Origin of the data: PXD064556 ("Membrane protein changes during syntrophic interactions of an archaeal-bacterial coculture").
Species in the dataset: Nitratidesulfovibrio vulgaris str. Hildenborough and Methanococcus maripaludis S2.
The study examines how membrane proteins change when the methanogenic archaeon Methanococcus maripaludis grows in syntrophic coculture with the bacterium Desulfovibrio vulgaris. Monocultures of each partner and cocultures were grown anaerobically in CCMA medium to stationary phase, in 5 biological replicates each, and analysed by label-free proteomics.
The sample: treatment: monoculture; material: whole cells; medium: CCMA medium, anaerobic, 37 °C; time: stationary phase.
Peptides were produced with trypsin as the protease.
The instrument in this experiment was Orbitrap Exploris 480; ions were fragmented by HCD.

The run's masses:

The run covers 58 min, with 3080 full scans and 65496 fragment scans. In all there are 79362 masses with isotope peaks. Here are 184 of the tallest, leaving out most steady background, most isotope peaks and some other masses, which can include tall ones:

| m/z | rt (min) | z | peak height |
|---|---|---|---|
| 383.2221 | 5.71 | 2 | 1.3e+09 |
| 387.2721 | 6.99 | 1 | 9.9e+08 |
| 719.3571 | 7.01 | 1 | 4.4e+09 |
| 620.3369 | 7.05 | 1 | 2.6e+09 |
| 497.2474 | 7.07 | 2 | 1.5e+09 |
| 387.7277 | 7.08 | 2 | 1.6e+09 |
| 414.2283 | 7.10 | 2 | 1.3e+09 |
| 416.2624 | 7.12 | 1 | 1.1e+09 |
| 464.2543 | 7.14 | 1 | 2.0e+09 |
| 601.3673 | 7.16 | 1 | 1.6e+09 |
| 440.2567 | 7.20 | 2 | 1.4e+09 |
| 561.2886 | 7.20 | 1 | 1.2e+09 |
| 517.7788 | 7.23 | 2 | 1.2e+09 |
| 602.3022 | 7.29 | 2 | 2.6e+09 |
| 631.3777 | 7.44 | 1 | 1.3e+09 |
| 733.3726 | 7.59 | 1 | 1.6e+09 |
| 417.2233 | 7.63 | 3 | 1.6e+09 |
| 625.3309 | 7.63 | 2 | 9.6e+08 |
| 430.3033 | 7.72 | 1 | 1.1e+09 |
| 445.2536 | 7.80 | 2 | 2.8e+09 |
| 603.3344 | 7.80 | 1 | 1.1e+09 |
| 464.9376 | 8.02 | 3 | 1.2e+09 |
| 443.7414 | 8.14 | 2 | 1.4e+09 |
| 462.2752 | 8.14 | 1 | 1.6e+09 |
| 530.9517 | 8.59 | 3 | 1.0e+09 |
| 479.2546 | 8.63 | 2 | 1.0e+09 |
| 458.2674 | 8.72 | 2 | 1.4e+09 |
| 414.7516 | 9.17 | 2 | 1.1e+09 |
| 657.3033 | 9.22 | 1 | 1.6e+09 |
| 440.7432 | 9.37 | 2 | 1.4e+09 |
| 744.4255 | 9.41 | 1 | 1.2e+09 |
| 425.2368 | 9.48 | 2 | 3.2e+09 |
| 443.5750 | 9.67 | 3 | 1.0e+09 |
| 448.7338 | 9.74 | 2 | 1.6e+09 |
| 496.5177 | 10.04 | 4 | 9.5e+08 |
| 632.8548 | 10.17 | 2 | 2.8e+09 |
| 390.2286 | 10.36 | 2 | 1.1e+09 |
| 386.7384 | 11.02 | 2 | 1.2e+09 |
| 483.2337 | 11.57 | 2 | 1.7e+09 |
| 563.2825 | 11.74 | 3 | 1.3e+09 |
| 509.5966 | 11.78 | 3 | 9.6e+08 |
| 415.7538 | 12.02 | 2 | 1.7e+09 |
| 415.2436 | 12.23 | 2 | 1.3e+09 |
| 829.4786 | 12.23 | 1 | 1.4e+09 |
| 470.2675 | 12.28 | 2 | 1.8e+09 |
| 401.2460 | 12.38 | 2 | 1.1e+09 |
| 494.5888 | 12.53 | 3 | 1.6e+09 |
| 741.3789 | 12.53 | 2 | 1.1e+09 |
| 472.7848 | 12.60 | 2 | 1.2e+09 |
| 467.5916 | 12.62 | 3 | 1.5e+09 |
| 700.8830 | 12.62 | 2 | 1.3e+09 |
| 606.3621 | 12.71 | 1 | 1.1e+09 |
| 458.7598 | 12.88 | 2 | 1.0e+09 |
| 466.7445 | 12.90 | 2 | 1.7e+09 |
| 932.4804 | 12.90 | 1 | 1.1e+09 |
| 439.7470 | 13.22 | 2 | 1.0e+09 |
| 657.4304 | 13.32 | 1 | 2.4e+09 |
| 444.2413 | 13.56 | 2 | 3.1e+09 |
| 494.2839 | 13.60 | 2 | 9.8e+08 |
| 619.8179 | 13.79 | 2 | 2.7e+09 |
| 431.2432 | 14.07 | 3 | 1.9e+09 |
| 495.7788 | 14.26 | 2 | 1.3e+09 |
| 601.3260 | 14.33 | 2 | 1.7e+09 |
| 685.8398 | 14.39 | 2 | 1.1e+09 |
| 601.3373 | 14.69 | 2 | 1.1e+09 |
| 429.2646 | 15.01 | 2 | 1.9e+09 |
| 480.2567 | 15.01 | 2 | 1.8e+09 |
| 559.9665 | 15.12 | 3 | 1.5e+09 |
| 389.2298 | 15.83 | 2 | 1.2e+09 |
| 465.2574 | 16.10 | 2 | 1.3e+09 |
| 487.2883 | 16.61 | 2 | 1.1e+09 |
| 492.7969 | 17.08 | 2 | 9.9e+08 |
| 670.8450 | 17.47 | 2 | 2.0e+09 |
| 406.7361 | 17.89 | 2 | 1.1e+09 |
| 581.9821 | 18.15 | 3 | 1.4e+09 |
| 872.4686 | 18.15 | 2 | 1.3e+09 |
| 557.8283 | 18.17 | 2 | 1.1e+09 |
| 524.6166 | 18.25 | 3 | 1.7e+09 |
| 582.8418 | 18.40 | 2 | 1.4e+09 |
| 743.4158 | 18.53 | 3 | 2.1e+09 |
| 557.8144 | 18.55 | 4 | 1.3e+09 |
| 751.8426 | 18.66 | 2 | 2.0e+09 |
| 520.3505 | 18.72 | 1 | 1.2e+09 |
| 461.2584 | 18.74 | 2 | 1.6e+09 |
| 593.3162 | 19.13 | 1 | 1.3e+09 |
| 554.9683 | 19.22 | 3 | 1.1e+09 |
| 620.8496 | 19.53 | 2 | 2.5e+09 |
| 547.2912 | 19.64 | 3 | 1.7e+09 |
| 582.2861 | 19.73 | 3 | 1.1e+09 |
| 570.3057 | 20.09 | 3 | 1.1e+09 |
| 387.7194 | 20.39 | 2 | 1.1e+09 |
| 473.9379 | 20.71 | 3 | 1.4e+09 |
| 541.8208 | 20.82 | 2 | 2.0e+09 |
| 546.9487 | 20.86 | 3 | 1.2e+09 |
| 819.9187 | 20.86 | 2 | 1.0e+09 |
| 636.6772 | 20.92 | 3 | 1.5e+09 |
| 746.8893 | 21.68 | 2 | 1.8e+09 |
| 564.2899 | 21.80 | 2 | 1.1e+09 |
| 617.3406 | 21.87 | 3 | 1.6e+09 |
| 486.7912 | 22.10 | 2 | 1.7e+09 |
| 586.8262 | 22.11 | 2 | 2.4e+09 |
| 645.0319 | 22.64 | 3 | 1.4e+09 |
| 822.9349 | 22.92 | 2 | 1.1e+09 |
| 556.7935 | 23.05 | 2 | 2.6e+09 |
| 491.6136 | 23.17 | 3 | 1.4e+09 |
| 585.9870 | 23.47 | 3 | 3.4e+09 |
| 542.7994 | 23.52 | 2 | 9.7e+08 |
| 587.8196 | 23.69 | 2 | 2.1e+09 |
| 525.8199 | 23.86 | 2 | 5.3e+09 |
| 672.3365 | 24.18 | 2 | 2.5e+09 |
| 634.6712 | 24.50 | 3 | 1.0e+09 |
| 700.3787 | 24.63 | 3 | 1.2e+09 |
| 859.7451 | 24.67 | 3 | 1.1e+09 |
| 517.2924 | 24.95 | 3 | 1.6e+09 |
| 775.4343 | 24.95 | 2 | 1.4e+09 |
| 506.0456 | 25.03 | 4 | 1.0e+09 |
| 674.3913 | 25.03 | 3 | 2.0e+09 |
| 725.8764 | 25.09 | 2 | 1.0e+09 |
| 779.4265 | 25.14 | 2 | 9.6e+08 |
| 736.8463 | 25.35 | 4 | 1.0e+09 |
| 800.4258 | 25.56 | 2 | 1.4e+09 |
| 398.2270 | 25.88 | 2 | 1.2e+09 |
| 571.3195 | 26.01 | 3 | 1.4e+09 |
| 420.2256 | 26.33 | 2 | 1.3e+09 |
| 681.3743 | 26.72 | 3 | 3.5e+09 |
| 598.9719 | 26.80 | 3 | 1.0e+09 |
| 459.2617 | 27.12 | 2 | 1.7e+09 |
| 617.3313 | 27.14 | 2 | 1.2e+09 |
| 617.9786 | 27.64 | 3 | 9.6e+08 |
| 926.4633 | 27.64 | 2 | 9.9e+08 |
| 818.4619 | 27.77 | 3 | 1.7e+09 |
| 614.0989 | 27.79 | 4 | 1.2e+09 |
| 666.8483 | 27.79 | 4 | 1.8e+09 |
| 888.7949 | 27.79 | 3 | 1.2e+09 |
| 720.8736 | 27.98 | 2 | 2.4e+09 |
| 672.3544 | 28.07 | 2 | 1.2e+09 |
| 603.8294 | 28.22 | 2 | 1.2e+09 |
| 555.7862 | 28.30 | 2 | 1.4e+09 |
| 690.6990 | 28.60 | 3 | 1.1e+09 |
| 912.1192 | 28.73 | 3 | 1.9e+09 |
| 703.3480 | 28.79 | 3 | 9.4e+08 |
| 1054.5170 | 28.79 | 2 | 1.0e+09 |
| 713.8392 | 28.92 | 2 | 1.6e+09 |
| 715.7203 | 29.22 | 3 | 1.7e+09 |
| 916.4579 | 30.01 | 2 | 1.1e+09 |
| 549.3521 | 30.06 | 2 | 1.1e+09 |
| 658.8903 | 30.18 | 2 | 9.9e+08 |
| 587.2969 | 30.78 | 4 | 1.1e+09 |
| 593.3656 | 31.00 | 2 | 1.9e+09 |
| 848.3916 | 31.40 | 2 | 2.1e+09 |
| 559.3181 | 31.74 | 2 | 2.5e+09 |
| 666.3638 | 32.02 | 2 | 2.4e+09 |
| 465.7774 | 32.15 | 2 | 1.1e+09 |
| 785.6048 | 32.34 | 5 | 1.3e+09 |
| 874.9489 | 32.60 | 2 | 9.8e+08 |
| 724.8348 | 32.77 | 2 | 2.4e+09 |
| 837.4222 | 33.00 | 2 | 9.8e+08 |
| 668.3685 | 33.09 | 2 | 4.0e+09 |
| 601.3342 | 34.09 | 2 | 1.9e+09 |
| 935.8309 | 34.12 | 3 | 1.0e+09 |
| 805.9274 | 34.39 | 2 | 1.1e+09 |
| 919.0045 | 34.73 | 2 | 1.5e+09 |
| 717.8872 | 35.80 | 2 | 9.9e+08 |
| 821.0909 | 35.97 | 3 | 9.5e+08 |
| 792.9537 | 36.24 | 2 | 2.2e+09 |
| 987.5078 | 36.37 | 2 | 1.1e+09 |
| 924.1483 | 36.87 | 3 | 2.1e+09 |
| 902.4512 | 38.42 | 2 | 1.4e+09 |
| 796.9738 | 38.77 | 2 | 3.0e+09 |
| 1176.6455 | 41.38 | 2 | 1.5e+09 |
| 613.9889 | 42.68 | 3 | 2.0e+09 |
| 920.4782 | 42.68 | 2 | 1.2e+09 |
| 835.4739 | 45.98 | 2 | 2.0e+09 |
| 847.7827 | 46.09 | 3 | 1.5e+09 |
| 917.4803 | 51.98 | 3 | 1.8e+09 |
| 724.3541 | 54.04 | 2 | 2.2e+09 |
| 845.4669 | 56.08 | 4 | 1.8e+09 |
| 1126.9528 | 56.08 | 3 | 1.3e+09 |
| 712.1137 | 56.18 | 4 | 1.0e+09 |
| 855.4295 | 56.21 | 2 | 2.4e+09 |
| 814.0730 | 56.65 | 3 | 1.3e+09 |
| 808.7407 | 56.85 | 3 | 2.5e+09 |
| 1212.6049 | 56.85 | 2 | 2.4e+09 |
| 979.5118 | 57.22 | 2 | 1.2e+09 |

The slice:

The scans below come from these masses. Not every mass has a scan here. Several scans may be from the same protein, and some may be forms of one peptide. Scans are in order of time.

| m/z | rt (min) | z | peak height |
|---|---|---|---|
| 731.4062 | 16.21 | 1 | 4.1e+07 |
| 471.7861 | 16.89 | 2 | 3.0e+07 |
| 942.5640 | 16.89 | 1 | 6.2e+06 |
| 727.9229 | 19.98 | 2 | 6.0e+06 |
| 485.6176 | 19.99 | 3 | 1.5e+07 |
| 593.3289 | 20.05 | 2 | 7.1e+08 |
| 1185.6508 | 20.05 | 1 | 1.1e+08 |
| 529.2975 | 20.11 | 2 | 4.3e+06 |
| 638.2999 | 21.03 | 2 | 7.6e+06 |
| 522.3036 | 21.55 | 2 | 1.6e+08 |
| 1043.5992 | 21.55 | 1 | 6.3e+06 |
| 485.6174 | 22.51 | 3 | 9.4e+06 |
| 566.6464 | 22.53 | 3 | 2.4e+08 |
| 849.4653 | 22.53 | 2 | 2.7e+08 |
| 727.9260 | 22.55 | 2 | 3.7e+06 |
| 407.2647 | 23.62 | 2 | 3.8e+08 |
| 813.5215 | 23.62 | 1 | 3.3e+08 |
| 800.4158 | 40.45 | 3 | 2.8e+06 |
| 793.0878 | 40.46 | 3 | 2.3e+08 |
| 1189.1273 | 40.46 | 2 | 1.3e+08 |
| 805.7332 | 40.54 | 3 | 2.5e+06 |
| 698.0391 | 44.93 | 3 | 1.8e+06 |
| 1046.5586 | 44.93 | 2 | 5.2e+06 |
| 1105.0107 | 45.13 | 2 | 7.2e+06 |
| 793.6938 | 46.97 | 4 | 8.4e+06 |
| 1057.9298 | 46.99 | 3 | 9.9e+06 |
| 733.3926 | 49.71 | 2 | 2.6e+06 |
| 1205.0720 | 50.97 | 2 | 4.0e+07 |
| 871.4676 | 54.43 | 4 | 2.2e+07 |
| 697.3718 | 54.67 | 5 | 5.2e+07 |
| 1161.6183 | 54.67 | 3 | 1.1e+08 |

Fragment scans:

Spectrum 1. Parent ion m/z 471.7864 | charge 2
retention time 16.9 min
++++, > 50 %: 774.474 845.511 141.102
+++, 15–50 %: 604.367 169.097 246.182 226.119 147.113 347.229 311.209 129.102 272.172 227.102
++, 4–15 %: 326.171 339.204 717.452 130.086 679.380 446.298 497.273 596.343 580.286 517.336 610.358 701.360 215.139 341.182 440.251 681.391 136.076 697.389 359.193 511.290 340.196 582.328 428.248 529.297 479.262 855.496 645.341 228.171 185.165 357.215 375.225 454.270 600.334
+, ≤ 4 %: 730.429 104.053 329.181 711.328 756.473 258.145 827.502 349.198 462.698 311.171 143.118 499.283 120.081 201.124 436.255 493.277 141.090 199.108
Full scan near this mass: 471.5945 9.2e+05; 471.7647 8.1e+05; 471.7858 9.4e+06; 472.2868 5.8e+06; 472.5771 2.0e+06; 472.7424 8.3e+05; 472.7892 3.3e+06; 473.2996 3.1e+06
Top hit: PAGISAVTVK
Conf.: 99%
Labelled peaks:
  129.102 y1-H2O
  130.086 y1-NH3
  141.102 a2
  147.113 y1
  169.097 b2
  201.124 int IS
  226.119 b3
  228.171 y2-H2O
  246.182 y2
  258.145 int GIS
  311.209 a4
  329.181 int AGIS
  339.204 b4
  347.229 y3
  359.193 int SAVT
  446.298 y4
  479.262 b6-H2O
  497.273 b6
  517.336 y5
  596.343 b7
  604.367 y6
  679.380 b8-H2O
  697.389 b8
  717.452 y7
  774.474 y8
  827.502 y9-H2O
  845.511 y9

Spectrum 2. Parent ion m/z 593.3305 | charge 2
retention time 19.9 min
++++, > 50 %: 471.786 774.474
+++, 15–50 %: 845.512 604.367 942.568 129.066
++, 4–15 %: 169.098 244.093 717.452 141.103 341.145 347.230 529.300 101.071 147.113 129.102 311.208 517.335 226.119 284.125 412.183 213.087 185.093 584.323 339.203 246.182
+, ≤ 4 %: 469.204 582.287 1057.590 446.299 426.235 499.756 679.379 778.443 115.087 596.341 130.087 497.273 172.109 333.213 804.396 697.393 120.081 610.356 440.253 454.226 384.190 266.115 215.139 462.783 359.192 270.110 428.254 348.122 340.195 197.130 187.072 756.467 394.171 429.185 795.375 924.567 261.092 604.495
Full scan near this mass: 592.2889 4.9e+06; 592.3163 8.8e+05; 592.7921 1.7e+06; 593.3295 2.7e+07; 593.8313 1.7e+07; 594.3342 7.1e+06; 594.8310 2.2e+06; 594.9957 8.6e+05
Compared with scan 1, this peptide measures about 243.09 Da heavier. Recurring here: scan 1's y2, y3, y4, y5, y6, y7, y8 and y9. Moved by the same mass: scan 1's b2 to 412.183 (b5 here), b3 to 469.204 (b6 here), b4 to 582.287 (b7 here).
Top hit: GADPAGISAVTVK
Conf.: 99%
Labelled peaks:
  101.071 a2
  129.066 b2
  129.102 y1-H2O
  130.087 y1-NH3
  141.103 int PA-CO
  147.113 y1
  169.098 int PA
  185.093 int DP-CO
  187.072 int AD
  213.087 int DP
  226.119 int PAG
  244.093 b3
  246.182 y2
  284.125 int ADP
  339.203 int PAGI
  341.145 b4
  347.230 y3
  359.192 int SAVT
  384.190 a5
  394.171 b5-H2O
  412.183 b5
  426.235 int PAGIS
  446.299 y4
  462.783 y10-H2O²⁺
  469.204 b6
  471.786 y10²⁺
  497.273 int PAGISA
  517.335 y5
  529.300 y11²⁺
  582.287 b7
  584.323 prec-H2O²⁺
  604.367 y6
  717.452 y7
  756.467 y8-H2O
  774.474 y8
  845.512 y9
  942.568 y10
  1057.590 y11

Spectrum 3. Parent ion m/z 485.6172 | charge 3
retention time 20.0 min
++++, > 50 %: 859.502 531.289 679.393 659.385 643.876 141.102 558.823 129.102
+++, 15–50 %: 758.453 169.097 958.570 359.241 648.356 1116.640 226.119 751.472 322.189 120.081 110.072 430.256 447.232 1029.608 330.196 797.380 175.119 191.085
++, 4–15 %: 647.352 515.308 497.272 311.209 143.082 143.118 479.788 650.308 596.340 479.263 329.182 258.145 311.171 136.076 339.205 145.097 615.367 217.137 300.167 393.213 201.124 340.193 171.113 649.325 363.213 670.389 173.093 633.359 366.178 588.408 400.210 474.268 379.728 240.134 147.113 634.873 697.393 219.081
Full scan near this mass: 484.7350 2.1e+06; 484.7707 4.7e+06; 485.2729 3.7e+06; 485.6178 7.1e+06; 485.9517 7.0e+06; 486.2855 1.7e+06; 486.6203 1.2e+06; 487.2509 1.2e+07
Compared with scan 1, the neutral mass is about 512.27 Da heavier. Shared peaks include scan 1's b2, b3, b4, b6, b7 and b8. Moved by the same mass: scan 1's y1 to 659.385 (y6 here), y2 to 758.453 (y7 here), y3 to 859.502 (y8 here), y4 to 958.570 (y9 here), y5 to 1029.608 (y10 here).
Top hit: PAGISAVTVKGDIAR
Conf.: 99%
Labelled peaks:
  141.102 a2
  143.118 int GI-CO
  169.097 b2
  171.113 int GI
  175.119 y1
  201.124 int IS
  226.119 b3
  240.134 int GIS-H2O
  258.145 int GIS
  311.209 a4
  329.182 int AGIS
  330.196 y6²⁺
  339.205 b4
  359.241 y3
  379.728 y7²⁺
  430.256 y8²⁺
  474.268 y4
  479.263 b6-H2O
  479.788 y9²⁺
  497.272 b6
  515.308 y10²⁺
  531.289 y5
  558.823 y11²⁺
  596.340 b7
  615.367 y12²⁺
  634.873 y13-H2O²⁺
  643.876 y13²⁺
  659.385 y6
  670.389 y14-H2O²⁺
  679.393 y14²⁺
  697.393 b8
  758.453 y7
  859.502 y8
  958.570 y9
  1029.608 y10
  1116.640 y11

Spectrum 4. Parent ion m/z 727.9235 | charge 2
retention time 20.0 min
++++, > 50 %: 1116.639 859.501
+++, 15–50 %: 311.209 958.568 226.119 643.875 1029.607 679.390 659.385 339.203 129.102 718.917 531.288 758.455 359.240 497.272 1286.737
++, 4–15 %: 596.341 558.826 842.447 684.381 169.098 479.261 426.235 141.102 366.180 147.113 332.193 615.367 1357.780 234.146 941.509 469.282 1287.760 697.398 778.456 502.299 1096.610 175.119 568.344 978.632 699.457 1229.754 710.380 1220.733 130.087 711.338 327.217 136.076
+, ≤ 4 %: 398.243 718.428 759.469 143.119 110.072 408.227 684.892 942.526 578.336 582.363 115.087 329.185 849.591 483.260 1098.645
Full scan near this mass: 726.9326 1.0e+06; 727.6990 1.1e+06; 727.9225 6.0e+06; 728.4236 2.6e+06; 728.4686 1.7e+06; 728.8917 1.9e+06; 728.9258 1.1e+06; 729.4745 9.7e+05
The same neutral mass as scan 3, at another charge and at about the same time. Shared peaks include scan 3's y8, y9, y10, y11, y11²⁺, y12²⁺, y13²⁺ and y14²⁺.
Top hit: PAGISAVTVKGDIAR
Conf.: 99%
Labelled peaks:
  141.102 a2
  169.098 b2
  175.119 y1
  226.119 b3
  311.209 a4
  329.185 int AGIS
  339.203 b4
  359.240 y3
  398.243 a5
  408.227 b5-H2O
  426.235 b5
  479.261 b6-H2O
  497.272 b6
  531.288 y5
  558.826 y11²⁺
  568.344 a7
  578.336 b7-H2O
  596.341 b7
  615.367 y12²⁺
  643.875 y13²⁺
  659.385 y6
  679.390 y14²⁺
  718.917 prec-H2O²⁺
  758.455 y7
  859.501 y8
  958.568 y9
  1029.607 y10
  1096.610 b12
  1116.639 y11
  1286.737 y13
  1357.780 y14

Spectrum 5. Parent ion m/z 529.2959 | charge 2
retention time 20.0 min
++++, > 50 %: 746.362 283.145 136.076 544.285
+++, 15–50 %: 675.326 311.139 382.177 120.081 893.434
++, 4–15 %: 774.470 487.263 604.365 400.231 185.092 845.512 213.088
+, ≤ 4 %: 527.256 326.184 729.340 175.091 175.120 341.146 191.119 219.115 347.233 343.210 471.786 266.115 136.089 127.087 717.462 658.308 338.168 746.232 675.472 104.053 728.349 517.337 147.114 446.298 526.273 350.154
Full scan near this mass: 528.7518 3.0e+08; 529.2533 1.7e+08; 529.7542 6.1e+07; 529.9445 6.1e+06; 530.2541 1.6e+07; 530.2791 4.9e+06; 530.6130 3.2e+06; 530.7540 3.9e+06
Relative to scan 1, the neutral mass is about 115.02 Da heavier. Recurring here: scan 1's y1, y3, y4, y5, y6, y7, y8 and y9. Moved by the same mass: scan 1's b3 to 341.146 (b4 here).
Top hit: DPAGISAVTVK
Conf.: 90%
Labelled peaks:
  147.114 y1
  185.092 a2
  213.088 b2
  266.115 b3-H2O
  341.146 b4
  347.233 y3
  446.298 y4
  471.786 y10²⁺
  517.337 y5
  604.365 y6
  717.462 y7
  774.470 y8
  845.512 y9

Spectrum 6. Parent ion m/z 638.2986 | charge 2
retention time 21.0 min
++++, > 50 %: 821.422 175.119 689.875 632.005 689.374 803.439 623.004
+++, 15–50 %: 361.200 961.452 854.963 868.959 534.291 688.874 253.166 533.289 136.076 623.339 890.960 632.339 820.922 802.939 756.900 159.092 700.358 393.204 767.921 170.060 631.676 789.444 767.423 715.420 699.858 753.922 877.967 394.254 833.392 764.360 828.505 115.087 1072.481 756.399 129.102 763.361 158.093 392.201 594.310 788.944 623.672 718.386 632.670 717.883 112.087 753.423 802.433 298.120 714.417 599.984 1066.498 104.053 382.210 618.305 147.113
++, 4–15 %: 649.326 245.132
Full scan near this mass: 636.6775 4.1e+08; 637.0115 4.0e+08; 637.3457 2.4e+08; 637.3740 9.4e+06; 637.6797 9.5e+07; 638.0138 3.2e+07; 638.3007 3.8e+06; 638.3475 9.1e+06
Top hit: WQQNTAADWR
Conf.: 99%
Labelled peaks:
  112.087 R-NH3 immonium
  158.093 y1-NH3
  159.092 W immonium
  175.119 y1
  298.120 b2-NH3
  361.200 y2
  618.305 y5
  833.392 y7
  961.452 y8
  1072.481 y9-NH3

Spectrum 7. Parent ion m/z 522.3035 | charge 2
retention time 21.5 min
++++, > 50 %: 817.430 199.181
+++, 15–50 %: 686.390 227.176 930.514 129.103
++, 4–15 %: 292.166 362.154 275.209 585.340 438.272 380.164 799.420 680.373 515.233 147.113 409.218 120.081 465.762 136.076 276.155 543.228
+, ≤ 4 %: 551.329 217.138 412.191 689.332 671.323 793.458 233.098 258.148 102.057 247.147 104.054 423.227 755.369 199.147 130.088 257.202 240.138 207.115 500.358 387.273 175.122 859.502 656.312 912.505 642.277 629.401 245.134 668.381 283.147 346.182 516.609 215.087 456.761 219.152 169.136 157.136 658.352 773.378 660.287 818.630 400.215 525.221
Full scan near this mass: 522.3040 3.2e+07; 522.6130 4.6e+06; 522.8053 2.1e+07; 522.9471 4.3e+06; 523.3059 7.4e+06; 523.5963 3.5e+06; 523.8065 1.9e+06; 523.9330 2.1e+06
Top hit: IIMTFYKK
Conf.: 99%
Labelled peaks:
  104.054 M immonium
  120.081 F immonium
  129.103 y1-H2O
  130.088 y1-NH3
  136.076 Y immonium
  147.113 y1
  199.181 a2
  215.087 int MT-H2O
  217.138 int IM-CO
  227.176 b2
  233.098 int MT
  245.134 int IM
  275.209 y2
  292.166 int YK
  346.182 int IMT
  362.154 int MTF-H2O
  380.164 int MTF
  400.215 y6-H2O²⁺
  409.218 y6²⁺
  412.191 int TFY
  438.272 y3
  465.762 y7²⁺
  543.228 int MTFY
  585.340 y4
  668.381 y5-H2O
  686.390 y5
  799.420 y6-H2O
  817.430 y6
  912.505 y7-H2O
  930.514 y7

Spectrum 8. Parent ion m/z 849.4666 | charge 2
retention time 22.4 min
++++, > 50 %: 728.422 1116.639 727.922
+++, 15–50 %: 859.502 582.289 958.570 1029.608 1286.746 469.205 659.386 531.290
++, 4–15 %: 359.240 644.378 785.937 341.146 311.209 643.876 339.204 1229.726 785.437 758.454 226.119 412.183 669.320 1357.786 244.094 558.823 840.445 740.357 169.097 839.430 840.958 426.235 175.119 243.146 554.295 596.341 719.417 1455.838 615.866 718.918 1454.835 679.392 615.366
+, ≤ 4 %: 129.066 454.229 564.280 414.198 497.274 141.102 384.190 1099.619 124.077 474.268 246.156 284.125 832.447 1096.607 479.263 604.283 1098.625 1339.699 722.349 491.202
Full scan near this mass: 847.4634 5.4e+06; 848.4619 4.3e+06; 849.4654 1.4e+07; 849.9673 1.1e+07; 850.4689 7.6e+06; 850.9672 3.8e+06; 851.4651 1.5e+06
Against scan 4, this peptide measures about 243.09 Da heavier. The peaks in common include scan 4's y10, y11, y11²⁺, y12²⁺, y13, y13²⁺, y14 and y14²⁺. Moved by the same mass: that scan's b2 to 412.183 (b5 here), b3 to 469.205 (b6 here), b4 to 582.289 (b7 here), b5 to 669.320 (b8 here), b6 to 740.357 (b9 here).
Top hit: GADPAGISAVTVKGDIAR
Conf.: 99%
Labelled peaks:
  129.066 b2
  141.102 int PA-CO
  169.097 int PA
  175.119 y1
  226.119 int PAG
  244.094 b3
  246.156 y2
  284.125 int ADP
  339.204 int PAGI
  341.146 b4
  359.240 y3
  384.190 a5
  412.183 b5
  426.235 int PAGIS
  469.205 b6
  474.268 y4
  497.274 int PAGISA
  531.290 y5
  554.295 a7
  558.823 y11²⁺
  564.280 b7-H2O
  582.289 b7
  615.366 y12²⁺
  615.866 y12²⁺ iso1
  643.876 y13²⁺
  644.378 y13²⁺ iso1
  659.386 y6
  669.320 b8
  679.392 y14²⁺
  718.918 y15-H2O²⁺
  719.417 y15-H2O²⁺ iso1
  722.349 b9-H2O
  727.922 y15²⁺
  728.422 y15²⁺ iso1
  740.357 b9
  758.454 y7
  785.437 y16²⁺
  785.937 y16²⁺ iso1
  839.430 b10
  840.958 prec-NH3²⁺
  859.502 y8
  958.570 y9
  1029.608 y10
  1098.625 y11-H2O
  1099.619 y11-NH3
  1116.639 y11
  1229.726 y12
  1286.746 y13
  1339.699 b15
  1357.786 y14
  1454.835 y15
  1455.838 y15 iso1

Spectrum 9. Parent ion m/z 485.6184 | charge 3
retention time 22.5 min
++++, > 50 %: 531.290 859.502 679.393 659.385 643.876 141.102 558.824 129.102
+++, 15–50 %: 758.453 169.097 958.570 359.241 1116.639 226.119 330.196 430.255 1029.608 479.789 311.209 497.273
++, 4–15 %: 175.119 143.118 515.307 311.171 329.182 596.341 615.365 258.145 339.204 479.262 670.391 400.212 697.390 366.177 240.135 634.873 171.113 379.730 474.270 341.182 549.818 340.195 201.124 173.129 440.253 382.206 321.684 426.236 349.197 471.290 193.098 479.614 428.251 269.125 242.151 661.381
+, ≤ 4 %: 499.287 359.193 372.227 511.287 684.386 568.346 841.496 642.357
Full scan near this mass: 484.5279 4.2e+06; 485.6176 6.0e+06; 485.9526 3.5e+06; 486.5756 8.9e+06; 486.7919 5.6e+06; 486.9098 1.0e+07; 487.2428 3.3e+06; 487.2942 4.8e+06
Same neutral mass as scan 4, at another charge, but 3 min later. Shared peaks include scan 4's y8, y9, y10, y11, y11²⁺, y12²⁺, y13²⁺ and y14²⁺.
Top hit: PAGISAVTVKGDIAR
Conf.: 99%
Labelled peaks:
  141.102 a2
  143.118 int GI-CO
  169.097 b2
  171.113 int GI
  173.129 int IS-CO
  175.119 y1
  201.124 int IS
  226.119 b3
  240.135 int GIS-H2O
  242.151 int AGI
  258.145 int GIS
  311.209 a4
  321.684 y6-NH3²⁺
  329.182 int AGIS
  330.196 y6²⁺
  339.204 b4
  359.193 int SAVT
  359.241 y3
  379.730 y7²⁺
  426.236 b5
  430.255 y8²⁺
  474.270 y4
  479.262 b6-H2O
  479.614 prec-H2O³⁺
  479.789 y9²⁺
  497.273 b6
  515.307 y10²⁺
  531.290 y5
  549.818 y11-H2O²⁺
  558.824 y11²⁺
  568.346 a7
  596.341 b7
  615.365 y12²⁺
  634.873 y13-H2O²⁺
  642.357 y6-NH3
  643.876 y13²⁺
  659.385 y6
  670.391 y14-H2O²⁺
  679.393 y14²⁺
  697.390 b8
  758.453 y7
  841.496 y8-H2O
  859.502 y8
  958.570 y9
  1029.608 y10
  1116.639 y11

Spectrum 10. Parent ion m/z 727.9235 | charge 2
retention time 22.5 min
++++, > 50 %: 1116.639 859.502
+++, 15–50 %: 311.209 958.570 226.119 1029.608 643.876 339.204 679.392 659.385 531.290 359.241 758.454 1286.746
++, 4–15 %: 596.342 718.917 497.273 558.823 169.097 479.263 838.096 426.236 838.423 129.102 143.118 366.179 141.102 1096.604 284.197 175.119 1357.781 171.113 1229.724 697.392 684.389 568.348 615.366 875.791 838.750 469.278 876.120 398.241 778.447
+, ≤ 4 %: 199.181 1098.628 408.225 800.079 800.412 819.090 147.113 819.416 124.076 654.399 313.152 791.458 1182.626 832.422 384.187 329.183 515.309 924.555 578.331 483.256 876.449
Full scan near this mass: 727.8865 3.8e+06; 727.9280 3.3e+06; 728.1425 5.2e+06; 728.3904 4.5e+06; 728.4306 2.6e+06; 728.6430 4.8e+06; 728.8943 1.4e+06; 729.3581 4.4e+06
The same precursor as scan 4, but 3 min later. The peaks in common include that scan's y10, y11, y11²⁺, y12²⁺, y13, y13²⁺, y14 and y14²⁺.
Top hit: PAGISAVTVKGDIAR
Conf.: 99%
Labelled peaks:
  141.102 a2
  143.118 int GI-CO
  169.097 b2
  171.113 int GI
  175.119 y1
  226.119 b3
  311.209 a4
  329.183 int AGIS
  339.204 b4
  359.241 y3
  398.241 a5
  408.225 b5-H2O
  426.236 b5
  469.278 a6
  479.263 b6-H2O
  497.273 b6
  515.309 y10²⁺
  531.290 y5
  558.823 y11²⁺
  568.348 a7
  578.331 b7-H2O
  596.342 b7
  615.366 y12²⁺
  643.876 y13²⁺
  659.385 y6
  679.392 y14²⁺
  697.392 b8
  718.917 prec-H2O²⁺
  758.454 y7
  778.447 b9-H2O
  859.502 y8
  924.555 b10
  958.570 y9
  1029.608 y10
  1096.604 b12
  1098.628 y11-H2O
  1116.639 y11
  1229.724 y12
  1286.746 y13
  1357.781 y14

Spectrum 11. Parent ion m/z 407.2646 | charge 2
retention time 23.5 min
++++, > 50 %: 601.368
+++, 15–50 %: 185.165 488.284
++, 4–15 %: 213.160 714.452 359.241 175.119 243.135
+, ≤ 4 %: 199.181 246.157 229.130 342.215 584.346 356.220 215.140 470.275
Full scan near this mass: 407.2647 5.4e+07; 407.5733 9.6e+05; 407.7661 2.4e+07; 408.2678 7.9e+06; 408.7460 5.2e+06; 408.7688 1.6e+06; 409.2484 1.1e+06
Top hit: VILEIAR
Conf.: 99%
Labelled peaks:
  175.119 y1
  185.165 a2
  213.160 b2
  215.140 int LE-CO
  229.130 y2-NH3
  243.135 int LE
  246.157 y2
  342.215 y3-NH3
  356.220 int ILE
  359.241 y3
  470.275 y4-H2O
  488.284 y4
  584.346 y5-NH3
  601.368 y5
  714.452 y6

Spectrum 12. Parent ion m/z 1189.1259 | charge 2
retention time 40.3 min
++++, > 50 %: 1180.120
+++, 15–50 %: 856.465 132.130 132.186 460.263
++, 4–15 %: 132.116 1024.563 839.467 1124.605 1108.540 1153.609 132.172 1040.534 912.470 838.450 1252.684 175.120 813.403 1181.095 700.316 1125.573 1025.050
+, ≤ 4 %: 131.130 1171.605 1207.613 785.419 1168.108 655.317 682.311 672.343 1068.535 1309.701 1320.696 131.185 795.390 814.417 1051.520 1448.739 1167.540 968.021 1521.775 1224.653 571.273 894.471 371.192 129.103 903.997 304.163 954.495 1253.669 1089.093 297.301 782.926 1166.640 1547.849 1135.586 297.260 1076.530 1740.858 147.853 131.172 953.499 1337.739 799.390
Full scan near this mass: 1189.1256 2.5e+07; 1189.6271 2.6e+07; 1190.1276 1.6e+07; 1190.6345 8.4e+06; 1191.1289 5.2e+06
Top hit: EAELQEIVQLVGPDALPDRER
Conf.: 99%
Labelled peaks:
  175.120 y1
  304.163 y2
  371.192 int ELQ
  460.263 y3
  571.273 b5
  655.317 y5-NH3
  672.343 y5
  682.311 b6-H2O
  700.316 b6
  782.926 y14²⁺
  785.419 y6
  795.390 b7-H2O
  813.403 b7
  838.450 y7-H2O
  839.467 y15²⁺
  856.465 y7
  894.471 b8-H2O
  903.997 y16²⁺
  912.470 b8
  968.021 y17²⁺
  1024.563 y18²⁺
  1040.534 b9
  1051.520 y9-NH3
  1068.535 y9
  1089.093 y19²⁺
  1108.540 y10-NH3
  1124.605 y20²⁺
  1125.573 y10
  1135.586 b10-H2O
  1153.609 b10
  1180.120 prec-H2O²⁺
  1207.613 y11-NH3
  1224.653 y11
  1252.684 b11
  1309.701 b12
  1320.696 y12-NH3
  1337.739 y12
  1448.739 y13-NH3
  1521.775 b14

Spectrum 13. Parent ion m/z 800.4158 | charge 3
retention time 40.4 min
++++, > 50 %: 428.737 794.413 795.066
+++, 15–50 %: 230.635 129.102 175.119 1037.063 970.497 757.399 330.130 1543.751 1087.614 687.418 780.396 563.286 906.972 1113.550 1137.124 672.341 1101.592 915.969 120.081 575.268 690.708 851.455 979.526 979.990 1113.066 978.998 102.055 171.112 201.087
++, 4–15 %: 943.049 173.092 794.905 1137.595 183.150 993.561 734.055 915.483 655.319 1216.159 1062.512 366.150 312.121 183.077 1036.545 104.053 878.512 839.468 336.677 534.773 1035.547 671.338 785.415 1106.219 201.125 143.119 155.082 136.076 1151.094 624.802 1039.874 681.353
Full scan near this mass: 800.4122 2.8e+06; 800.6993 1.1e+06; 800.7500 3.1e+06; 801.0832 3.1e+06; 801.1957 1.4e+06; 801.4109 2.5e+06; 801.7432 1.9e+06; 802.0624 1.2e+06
Against scan 12, this peptide measures about 21.99 Da heavier. The peaks in common include that scan's y1, y5, y6 and y15²⁺. Shifted by that mass, divided by the ion's charge: scan 12's b9 to 1062.512, b14 to 1543.751, y17²⁺ to 978.998, y18²⁺ to 1035.547.
Top hit: EAELQEIVQLVGPDALPDRER with a sodium ion in place of a proton (+21.982 Da); the site is not settled
Conf.: 90%
Labelled peaks:
  102.055 a1
  155.082 int GP
  173.092 a2
  175.119 y1
  183.077 b2-H2O
  201.087 b2
  230.635 y3²⁺
  312.121 b3-H2O
  330.130 b3
  336.677 y5²⁺
  428.737 y7²⁺
  534.773 y9²⁺
  563.286 y10²⁺
  655.319 y5-NH3
  672.341 y5
  690.708 y18³⁺
  757.399 y20³⁺
  785.415 y6
  794.413 prec-H2O³⁺
  839.468 y15²⁺
  970.497 y17-NH3²⁺
  978.998 y17²⁺
  1035.547 y18²⁺
  1062.512 b9
  1113.066 b20²⁺
  1543.751 b14

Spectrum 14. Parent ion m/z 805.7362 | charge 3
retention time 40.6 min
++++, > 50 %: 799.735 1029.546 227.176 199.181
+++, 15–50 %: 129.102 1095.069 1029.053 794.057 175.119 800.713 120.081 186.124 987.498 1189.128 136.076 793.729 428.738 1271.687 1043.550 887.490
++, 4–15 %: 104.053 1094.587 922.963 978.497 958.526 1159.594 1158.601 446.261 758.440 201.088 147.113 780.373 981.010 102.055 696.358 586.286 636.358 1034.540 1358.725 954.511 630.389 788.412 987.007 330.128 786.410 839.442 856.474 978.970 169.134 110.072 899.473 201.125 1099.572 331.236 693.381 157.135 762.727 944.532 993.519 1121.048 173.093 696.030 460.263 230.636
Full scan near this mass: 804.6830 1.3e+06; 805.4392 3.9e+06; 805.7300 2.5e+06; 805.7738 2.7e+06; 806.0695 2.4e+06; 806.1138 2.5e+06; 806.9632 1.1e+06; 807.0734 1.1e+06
Top hit: EAELQEIVQLVGPDALPDRER plus a calcium ion in place of two protons (+37.947 Da), site not determined
Conf.: 40%
Also possible: something else, probability 60%
Labelled peaks:
  102.055 a1
  173.093 a2
  175.119 y1
  201.088 b2
  230.636 y3²⁺
  330.128 b3
  428.738 y7²⁺
  460.263 y3
  696.030 y18³⁺
  696.358 y18³⁺ iso1
  762.727 y20³⁺
  799.735 prec-H2O³⁺
  839.442 y7-NH3
  856.474 y7
  922.963 y16²⁺
  978.497 y17-NH3²⁺
  987.007 y17²⁺
  1034.540 y18-H2O²⁺
  1043.550 y18²⁺
  1121.048 b20²⁺

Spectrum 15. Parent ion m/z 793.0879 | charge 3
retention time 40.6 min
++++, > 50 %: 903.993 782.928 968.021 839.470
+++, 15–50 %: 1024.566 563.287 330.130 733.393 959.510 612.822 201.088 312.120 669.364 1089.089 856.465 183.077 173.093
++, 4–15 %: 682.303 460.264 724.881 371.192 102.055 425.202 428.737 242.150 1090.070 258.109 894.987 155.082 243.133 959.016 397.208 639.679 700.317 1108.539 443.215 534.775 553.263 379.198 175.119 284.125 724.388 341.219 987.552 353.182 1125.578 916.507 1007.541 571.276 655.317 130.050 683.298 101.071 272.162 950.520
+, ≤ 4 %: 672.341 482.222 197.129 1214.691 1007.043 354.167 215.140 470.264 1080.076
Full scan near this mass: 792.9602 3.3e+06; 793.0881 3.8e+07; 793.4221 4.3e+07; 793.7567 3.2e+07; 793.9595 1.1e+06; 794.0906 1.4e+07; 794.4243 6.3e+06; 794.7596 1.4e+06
Same neutral mass as scan 12, at another charge and at about the same time. Shared peaks include that scan's y7, y10, y14²⁺, y15²⁺, y16²⁺, y17²⁺, y18²⁺ and y19²⁺.
Top hit: EAELQEIVQLVGPDALPDRER
Conf.: 99%
Labelled peaks:
  101.071 Q immonium
  102.055 a1
  155.082 int GP
  173.093 a2
  175.119 y1
  183.077 b2-H2O
  201.088 b2
  215.140 int EL-CO
  242.150 int LQ
  243.133 int EL
  258.109 int QE
  284.125 int PDA
  312.120 b3-H2O
  330.130 b3
  341.219 int IVQ
  353.182 int ELQ-H2O
  371.192 int ELQ
  397.208 int PDAL
  425.202 b4-H2O
  428.737 y7²⁺
  443.215 b4
  460.264 y3
  470.264 int QEIV
  534.775 y9²⁺
  553.263 b5-H2O
  563.287 y10²⁺
  571.276 b5
  612.822 y11²⁺
  655.317 y5-NH3
  669.364 y12²⁺
  672.341 y5
  682.303 b6-H2O
  700.317 b6
  724.388 y13-H2O²⁺
  724.881 y13-NH3²⁺
  733.393 y13²⁺
  782.928 y14²⁺
  839.470 y15²⁺
  856.465 y7
  894.987 y16-H2O²⁺
  903.993 y16²⁺
  959.016 y17-H2O²⁺
  959.510 y17-NH3²⁺
  968.021 y17²⁺
  1024.566 y18²⁺
  1080.076 y19-H2O²⁺
  1089.089 y19²⁺
  1108.539 y10-NH3
  1125.578 y10

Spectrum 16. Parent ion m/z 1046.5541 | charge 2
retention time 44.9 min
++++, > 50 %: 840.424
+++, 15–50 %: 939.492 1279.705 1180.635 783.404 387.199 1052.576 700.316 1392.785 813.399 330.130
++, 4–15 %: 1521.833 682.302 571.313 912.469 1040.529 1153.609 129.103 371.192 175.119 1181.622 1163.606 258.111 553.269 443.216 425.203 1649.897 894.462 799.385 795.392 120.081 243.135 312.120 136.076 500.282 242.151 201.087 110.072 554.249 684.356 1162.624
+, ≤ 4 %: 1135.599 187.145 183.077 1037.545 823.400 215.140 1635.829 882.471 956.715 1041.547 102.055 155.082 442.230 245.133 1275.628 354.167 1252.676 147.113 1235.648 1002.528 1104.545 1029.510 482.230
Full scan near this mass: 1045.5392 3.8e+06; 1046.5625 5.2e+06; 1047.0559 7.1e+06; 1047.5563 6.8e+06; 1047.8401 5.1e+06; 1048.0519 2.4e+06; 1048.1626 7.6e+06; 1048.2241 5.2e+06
Against scan 12, this peptide measures about 285.14 Da lighter. Recurring here: scan 12's b6, b7, b8, b9, b10, b11 and y1. Moved by the same mass: scan 12's y5 to 387.199 (y3 here), y6 to 500.282 (y4 here), y9 to 783.404 (y7 here), y10 to 840.424 (y8 here), y11 to 939.492 (y9 here).
Top hit: EAELQEIVQLVGPDALPDR
Conf.: 99%
Labelled peaks:
  102.055 a1
  155.082 int GP
  175.119 y1
  183.077 b2-H2O
  201.087 b2
  215.140 int EL-CO
  242.151 int LQ
  243.135 int EL
  258.111 int QE
  312.120 b3-H2O
  330.130 b3
  371.192 int ELQ
  387.199 y3
  425.203 b4-H2O
  442.230 int AELQ
  443.216 b4
  500.282 y4
  553.269 b5-H2O
  554.249 b5-NH3
  682.302 b6-H2O
  700.316 b6
  783.404 y7
  795.392 b7-H2O
  813.399 b7
  823.400 y8-NH3
  840.424 y8
  894.462 b8-H2O
  912.469 b8
  939.492 y9
  1037.545 prec-H2O²⁺
  1040.529 b9
  1052.576 y10
  1135.599 b10-H2O
  1153.609 b10
  1162.624 y11-H2O
  1163.606 y11-NH3
  1180.635 y11
  1235.648 b11-NH3
  1252.676 b11
  1279.705 y12
  1392.785 y13
  1521.833 y14
  1649.897 y15

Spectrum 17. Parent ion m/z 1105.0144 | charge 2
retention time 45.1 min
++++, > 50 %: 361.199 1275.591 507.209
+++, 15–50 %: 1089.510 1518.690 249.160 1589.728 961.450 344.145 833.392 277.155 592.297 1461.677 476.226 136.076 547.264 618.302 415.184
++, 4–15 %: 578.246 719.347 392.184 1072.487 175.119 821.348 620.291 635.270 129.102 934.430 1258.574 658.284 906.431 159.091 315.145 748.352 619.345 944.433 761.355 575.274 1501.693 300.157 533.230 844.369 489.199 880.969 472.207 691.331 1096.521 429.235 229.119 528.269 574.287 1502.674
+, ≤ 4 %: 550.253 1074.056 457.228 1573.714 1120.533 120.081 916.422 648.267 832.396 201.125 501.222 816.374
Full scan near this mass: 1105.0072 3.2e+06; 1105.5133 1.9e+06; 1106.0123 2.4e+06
Against scan 6, this peptide measures about 933.43 Da heavier. The peaks in common include scan 6's y1, y2, y5, y7 and y8.
Top hit: YIDDIAGWWQQNTAADWR
Conf.: 99%
Labelled peaks:
  136.076 Y immonium
  159.091 W immonium
  175.119 y1
  201.125 int ID-CO
  229.119 int ID
  249.160 a2
  277.155 b2
  300.157 int DIA
  315.145 int WQ
  344.145 int IDD
  361.199 y2
  392.184 b3
  415.184 int DDIA
  457.228 int IDDI
  476.226 y3
  489.199 b4-H2O
  501.222 int WWQ
  507.209 b4
  547.264 y4
  592.297 a5
  618.302 y5
  620.291 b5
  691.331 b6
  719.347 y6
  748.352 b7
  833.392 y7
  906.431 a8
  916.422 b8-H2O
  934.430 b8
  944.433 y8-NH3
  961.450 y8
  1072.487 y9-NH3
  1089.510 y9
  1275.591 y10
  1461.677 y11
  1518.690 y12
  1573.714 b13-H2O
  1589.728 y13

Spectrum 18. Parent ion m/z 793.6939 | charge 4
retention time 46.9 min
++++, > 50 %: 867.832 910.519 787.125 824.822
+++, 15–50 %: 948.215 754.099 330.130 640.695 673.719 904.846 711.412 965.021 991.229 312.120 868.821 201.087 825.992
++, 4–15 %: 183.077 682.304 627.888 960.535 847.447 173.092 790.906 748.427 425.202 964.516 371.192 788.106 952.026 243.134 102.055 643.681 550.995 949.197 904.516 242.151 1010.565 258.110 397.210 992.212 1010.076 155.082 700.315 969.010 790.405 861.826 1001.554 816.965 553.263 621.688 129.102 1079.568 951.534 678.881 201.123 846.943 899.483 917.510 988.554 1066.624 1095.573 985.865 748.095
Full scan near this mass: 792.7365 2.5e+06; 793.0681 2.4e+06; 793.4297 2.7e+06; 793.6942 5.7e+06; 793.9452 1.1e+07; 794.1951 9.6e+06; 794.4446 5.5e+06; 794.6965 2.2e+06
Against scan 15, this peptide measures about 794.50 Da heavier. Recurring here: scan 15's b2, b3 and b6. Moved by the same mass, divided by the ion's charge: that scan's y7²⁺ to 825.992 (y14²⁺ here), y10²⁺ to 960.535 (y17²⁺ here), y11²⁺ to 1010.076 (y18²⁺ here), y12²⁺ to 1066.624 (y19²⁺ here).
Top hit: EAELQEIVQLVGPDALPDRERVILEIAR
Conf.: 90%
Labelled peaks:
  102.055 a1
  155.082 int GP
  173.092 a2
  183.077 b2-H2O
  201.087 b2
  242.151 int LQ
  243.134 int EL
  258.110 int QE
  312.120 b3-H2O
  330.130 b3
  371.192 int ELQ
  397.210 int PDAL
  425.202 b4-H2O
  550.995 y14³⁺
  553.263 b5-H2O
  621.688 y16³⁺
  627.888 y10²⁺
  640.695 y17³⁺
  673.719 y18³⁺
  682.304 b6-H2O
  700.315 b6
  711.412 y19³⁺
  754.099 y20³⁺
  787.125 y21³⁺
  824.822 y22³⁺
  825.992 y14²⁺
  867.832 y23³⁺
  910.519 y24³⁺
  948.215 y25³⁺
  951.534 y17-H2O²⁺
  952.026 y17-NH3²⁺
  960.535 y17²⁺
  991.229 y26³⁺
  1001.554 y18-NH3²⁺
  1010.076 y18²⁺
  1066.624 y19²⁺

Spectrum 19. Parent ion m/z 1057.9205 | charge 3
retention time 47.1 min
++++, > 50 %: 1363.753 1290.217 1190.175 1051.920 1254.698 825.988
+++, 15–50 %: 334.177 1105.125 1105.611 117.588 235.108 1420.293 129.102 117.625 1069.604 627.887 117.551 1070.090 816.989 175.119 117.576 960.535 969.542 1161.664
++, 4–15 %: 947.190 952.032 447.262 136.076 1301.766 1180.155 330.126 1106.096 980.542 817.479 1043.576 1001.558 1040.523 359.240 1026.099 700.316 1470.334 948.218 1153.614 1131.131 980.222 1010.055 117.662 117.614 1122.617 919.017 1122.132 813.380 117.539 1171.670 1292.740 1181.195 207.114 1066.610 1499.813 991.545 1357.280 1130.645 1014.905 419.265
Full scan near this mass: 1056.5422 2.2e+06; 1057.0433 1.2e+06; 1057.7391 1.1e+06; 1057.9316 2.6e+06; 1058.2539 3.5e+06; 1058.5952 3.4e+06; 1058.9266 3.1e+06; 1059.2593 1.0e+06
The same neutral mass as scan 18, in a different charge state and at about the same time. Shared peaks include scan 18's b3, b6, y10²⁺, y14²⁺, y17²⁺, y18²⁺ and y19²⁺.
Top hit: EAELQEIVQLVGPDALPDRERVILEIAR
Conf.: 90%
Labelled peaks:
  175.119 y1
  330.126 b3
  359.240 y3
  627.887 y10²⁺
  700.316 b6
  816.989 y14-H2O²⁺
  817.479 y14-NH3²⁺
  825.988 y14²⁺
  952.032 y17-NH3²⁺
  960.535 y17²⁺
  1001.558 y18-NH3²⁺
  1010.055 y18²⁺
  1014.905 y27³⁺
  1040.523 b9
  1051.920 prec-H2O³⁺
  1066.610 y19²⁺
  1122.132 y20-NH3²⁺
  1130.645 y20²⁺
  1153.614 b10
  1171.670 y21-NH3²⁺
  1292.740 y23-NH3²⁺

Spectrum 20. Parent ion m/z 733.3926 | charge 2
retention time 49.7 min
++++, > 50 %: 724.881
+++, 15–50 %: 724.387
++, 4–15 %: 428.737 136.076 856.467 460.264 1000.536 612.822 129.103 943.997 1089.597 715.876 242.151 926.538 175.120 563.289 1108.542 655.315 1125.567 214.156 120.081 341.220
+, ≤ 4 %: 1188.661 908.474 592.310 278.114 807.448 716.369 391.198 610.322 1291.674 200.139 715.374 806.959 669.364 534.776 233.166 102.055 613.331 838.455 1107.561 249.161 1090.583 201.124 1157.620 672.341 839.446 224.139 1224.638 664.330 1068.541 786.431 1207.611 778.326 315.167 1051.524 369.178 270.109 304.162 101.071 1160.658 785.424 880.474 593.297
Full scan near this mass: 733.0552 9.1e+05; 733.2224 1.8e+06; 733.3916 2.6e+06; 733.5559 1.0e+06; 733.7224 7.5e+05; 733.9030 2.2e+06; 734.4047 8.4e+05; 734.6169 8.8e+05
Against scan 12, this peptide measures about 911.47 Da lighter. The peaks in common include scan 12's y2, y3, y5, y6, y7, y9, y10 and y11. Moved by the same mass: that scan's b11 to 341.220 (b3 here), b14 to 610.322 (b6 here).
Top hit: QLVGPDALPDRER
Conf.: 99%
Labelled peaks:
  101.071 a1
  102.055 E immonium
  175.120 y1
  214.156 a2
  224.139 b2-H2O
  242.151 b2
  270.109 int GPD
  304.162 y2
  341.220 b3
  369.178 int VGPD
  428.737 y7²⁺
  460.264 y3
  534.776 y9²⁺
  563.289 y10²⁺
  592.310 b6-H2O
  593.297 b6-NH3
  610.322 b6
  612.822 y11²⁺
  655.315 y5-NH3
  664.330 b7-NH3
  669.364 y12²⁺
  672.341 y5
  724.387 prec-H2O²⁺
  724.881 prec-NH3²⁺
  785.424 y6
  838.455 y7-H2O
  839.446 y7-NH3
  856.467 y7
  1051.524 y9-NH3
  1068.541 y9
  1107.561 y10-H2O
  1108.542 y10-NH3
  1125.567 y10
  1207.611 y11-NH3
  1224.638 y11
  1291.674 b12

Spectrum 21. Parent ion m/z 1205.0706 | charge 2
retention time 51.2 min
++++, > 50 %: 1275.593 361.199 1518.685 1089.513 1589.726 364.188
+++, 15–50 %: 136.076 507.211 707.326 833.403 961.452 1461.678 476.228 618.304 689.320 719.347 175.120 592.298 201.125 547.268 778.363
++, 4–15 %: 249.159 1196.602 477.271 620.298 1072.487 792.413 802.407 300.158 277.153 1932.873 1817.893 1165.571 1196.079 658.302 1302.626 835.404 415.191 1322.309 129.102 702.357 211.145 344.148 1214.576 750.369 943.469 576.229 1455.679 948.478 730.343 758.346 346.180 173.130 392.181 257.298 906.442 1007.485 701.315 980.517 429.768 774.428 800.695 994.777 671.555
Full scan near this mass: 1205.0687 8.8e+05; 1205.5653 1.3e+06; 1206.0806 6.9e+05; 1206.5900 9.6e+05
Relative to scan 17, this peptide measures about 200.11 Da heavier. The peaks in common include that scan's y6, y7, y8, y9, y10, y11, y12 and y13. Shifted by that mass: scan 17's b2 to 477.271 (b4 here), b3 to 592.298 (b5 here), b4 to 707.326 (b6 here), b7 to 948.478 (b9 here).
Top hit: SLYIDDIAGWWQQNTAADWR
Conf.: 99%
Labelled peaks:
  136.076 Y immonium
  173.130 a2
  175.120 y1
  201.125 b2
  249.159 int LY-CO
  277.153 int LY
  300.158 int DIA
  344.148 int IDD
  346.180 b3-H2O
  361.199 y2
  364.188 b3
  392.181 int YID
  476.228 y3
  477.271 b4
  507.211 int YIDD
  547.268 y4
  592.298 b5
  618.304 y5
  689.320 b6-H2O
  707.326 b6
  719.347 y6
  802.407 b7-H2O
  833.403 y7
  948.478 b9
  961.452 y8
  1072.487 y9-NH3
  1089.513 y9
  1196.079 prec-H2O²⁺
  1275.593 y10
  1302.626 b11-H2O
  1461.678 y11
  1518.685 y12
  1589.726 y13
  1932.873 y16

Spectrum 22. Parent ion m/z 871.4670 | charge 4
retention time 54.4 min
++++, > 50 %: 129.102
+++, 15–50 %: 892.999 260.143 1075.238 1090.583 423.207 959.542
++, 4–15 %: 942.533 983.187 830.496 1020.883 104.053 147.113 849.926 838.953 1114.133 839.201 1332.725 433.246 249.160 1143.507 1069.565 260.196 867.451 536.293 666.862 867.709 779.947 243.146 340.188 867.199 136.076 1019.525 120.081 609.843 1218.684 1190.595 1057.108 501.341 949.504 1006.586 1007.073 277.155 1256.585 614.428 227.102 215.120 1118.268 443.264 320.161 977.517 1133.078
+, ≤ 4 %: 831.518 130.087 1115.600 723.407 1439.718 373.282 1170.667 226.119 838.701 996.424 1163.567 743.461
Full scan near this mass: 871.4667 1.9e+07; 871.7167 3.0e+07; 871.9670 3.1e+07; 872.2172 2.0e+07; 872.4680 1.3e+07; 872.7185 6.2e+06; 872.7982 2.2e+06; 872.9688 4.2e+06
Top hit: MKYLTDDEFINTKVPEIINKMESELGALIK
Conf.: 99%
Labelled peaks:
  104.053 M immonium
  120.081 F immonium
  129.102 y1-H2O
  130.087 y1-NH3
  136.076 Y immonium
  147.113 y1
  227.102 int PE
  243.146 int NK
  249.160 int YL-CO
  260.143 b2
  260.196 y2
  277.155 int YL
  340.188 int PEI
  373.282 y3
  423.207 b3
  443.264 int NTKV
  501.341 y5
  536.293 b4
  609.843 y11²⁺
  614.428 y6
  666.862 y12²⁺
  723.407 y13²⁺
  743.461 y7
  779.947 y14²⁺
  830.496 y8
  838.701 y29⁴⁺
  838.953 y29⁴⁺ iso1
  839.201 y29⁴⁺ iso2
  849.926 b14²⁺
  867.199 prec-NH3⁴⁺
  867.451 prec-NH3⁴⁺ iso1
  867.709 prec-NH3⁴⁺ iso2
  892.999 y16²⁺
  942.533 y17²⁺
  949.504 y25³⁺
  959.542 y9
  983.187 y26³⁺
  1006.586 y18²⁺
  1019.525 b17²⁺
  1020.883 y27³⁺
  1057.108 y19²⁺
  1075.238 y28³⁺
  1090.583 y10
  1114.133 y20²⁺
  1133.078 b19²⁺
  1143.507 b9
  1170.667 y21²⁺
  1218.684 y11
  1256.585 b10
  1332.725 y12

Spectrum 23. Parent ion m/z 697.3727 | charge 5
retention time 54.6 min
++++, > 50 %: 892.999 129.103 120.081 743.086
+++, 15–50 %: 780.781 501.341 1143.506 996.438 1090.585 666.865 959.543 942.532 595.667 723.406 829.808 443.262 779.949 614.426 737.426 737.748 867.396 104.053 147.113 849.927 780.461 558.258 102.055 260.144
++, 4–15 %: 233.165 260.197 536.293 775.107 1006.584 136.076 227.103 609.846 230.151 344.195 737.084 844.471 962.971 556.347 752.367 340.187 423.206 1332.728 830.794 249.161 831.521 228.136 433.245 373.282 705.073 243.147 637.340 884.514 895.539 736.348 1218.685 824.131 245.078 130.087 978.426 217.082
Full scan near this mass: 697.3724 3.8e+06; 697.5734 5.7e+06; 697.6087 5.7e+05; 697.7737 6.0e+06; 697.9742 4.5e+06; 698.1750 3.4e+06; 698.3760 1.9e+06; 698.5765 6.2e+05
The same neutral mass as scan 22, at another charge and at about the same time. Shared peaks include that scan's y11²⁺, y12, y12²⁺, y13²⁺, y14²⁺, y16²⁺, y17²⁺ and y18²⁺.
Top hit: MKYLTDDEFINTKVPEIINKMESELGALIK
Conf.: 99%
Labelled peaks:
  102.055 E immonium
  104.053 M immonium
  120.081 F immonium
  129.103 y1-H2O
  130.087 y1-NH3
  136.076 Y immonium
  147.113 y1
  217.082 int TD
  227.103 int PE
  228.136 int IN
  230.151 int TK
  243.147 int NK
  245.078 int DE
  260.144 b2
  260.197 y2
  340.187 int PEI
  344.195 int NTK
  373.282 y3
  423.206 b3
  443.262 int NTKV
  501.341 y5
  536.293 b4
  595.667 y16³⁺
  609.846 y11²⁺
  614.426 y6
  637.340 b5
  666.865 y12²⁺
  705.073 y19³⁺
  723.406 y13²⁺
  736.348 b12²⁺
  743.086 y20³⁺
  752.367 b6
  779.949 y14²⁺
  780.781 y21³⁺
  829.808 y22³⁺
  844.471 y15²⁺
  849.927 b14²⁺
  867.396 b7
  892.999 y16²⁺
  942.532 y17²⁺
  959.543 y9
  962.971 b16²⁺
  978.426 b8-H2O
  996.438 b8
  1006.584 y18²⁺
  1090.585 y10
  1143.506 b9
  1218.685 y11
  1332.728 y12

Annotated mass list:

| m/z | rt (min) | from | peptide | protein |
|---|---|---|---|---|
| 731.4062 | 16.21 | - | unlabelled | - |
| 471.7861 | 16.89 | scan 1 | PAGISAVTVK | atpA |
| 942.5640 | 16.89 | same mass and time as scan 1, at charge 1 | PAGISAVTVK | atpA |
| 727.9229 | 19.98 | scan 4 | PAGISAVTVKGDIAR | atpA |
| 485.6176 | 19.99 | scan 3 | PAGISAVTVKGDIAR | atpA |
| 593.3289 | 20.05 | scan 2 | GADPAGISAVTVK | atpA |
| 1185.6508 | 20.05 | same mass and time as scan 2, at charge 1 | GADPAGISAVTVK | atpA |
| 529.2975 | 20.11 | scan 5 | DPAGISAVTVK | atpA |
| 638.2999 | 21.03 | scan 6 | WQQNTAADWR | atpA |
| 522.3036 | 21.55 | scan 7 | IIMTFYKK | atpA |
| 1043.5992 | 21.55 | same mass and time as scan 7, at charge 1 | IIMTFYKK | atpA |
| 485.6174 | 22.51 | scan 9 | PAGISAVTVKGDIAR | atpA |
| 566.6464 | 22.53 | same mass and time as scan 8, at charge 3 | GADPAGISAVTVKGDIAR | atpA |
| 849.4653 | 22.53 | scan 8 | GADPAGISAVTVKGDIAR | atpA |
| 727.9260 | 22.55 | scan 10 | PAGISAVTVKGDIAR | atpA |
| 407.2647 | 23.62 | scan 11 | VILEIAR | atpA |
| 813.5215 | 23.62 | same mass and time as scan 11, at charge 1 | VILEIAR | atpA |
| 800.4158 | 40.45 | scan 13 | EAELQEIVQLVGPDALPDRER with a sodium ion in place of a proton (+21.982 Da); the site is not settled | atpA |
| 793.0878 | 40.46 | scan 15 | EAELQEIVQLVGPDALPDRER | atpA |
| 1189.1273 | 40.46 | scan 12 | EAELQEIVQLVGPDALPDRER | atpA |
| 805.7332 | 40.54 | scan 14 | EAELQEIVQLVGPDALPDRER with a calcium ion in place of two protons (+37.947 Da); the site is not settled (only a guess) | atpA, if the peptide is right |
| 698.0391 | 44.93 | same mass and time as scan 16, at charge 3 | EAELQEIVQLVGPDALPDR | atpA |
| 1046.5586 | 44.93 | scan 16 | EAELQEIVQLVGPDALPDR | atpA |
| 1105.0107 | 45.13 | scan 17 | YIDDIAGWWQQNTAADWR | atpA |
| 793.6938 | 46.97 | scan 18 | EAELQEIVQLVGPDALPDRERVILEIAR | atpA |
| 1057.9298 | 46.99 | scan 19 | EAELQEIVQLVGPDALPDRERVILEIAR | atpA |
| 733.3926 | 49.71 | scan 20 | QLVGPDALPDRER | atpA |
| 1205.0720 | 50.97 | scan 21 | SLYIDDIAGWWQQNTAADWR | atpA |
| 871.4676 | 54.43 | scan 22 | MKYLTDDEFINTKVPEIINKMESELGALIK | atpA |
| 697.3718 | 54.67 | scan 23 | MKYLTDDEFINTKVPEIINKMESELGALIK | atpA |
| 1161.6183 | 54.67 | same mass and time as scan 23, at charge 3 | MKYLTDDEFINTKVPEIINKMESELGALIK | atpA |

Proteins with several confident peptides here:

- Scans 1, 2, 3, 4, 5, 6, 7, 8, 9, 10, 11, 12, 13, 15, 16, 17, 18, 19, 20, 21, 22 and 23: 15 peptides of A-type ATP synthase subunit A (atpA, Q6LYE7). These scans cover residues 435-454, 467-494, 524-531 and 539-586 of its 586 residues. Scan 14 may belong here too.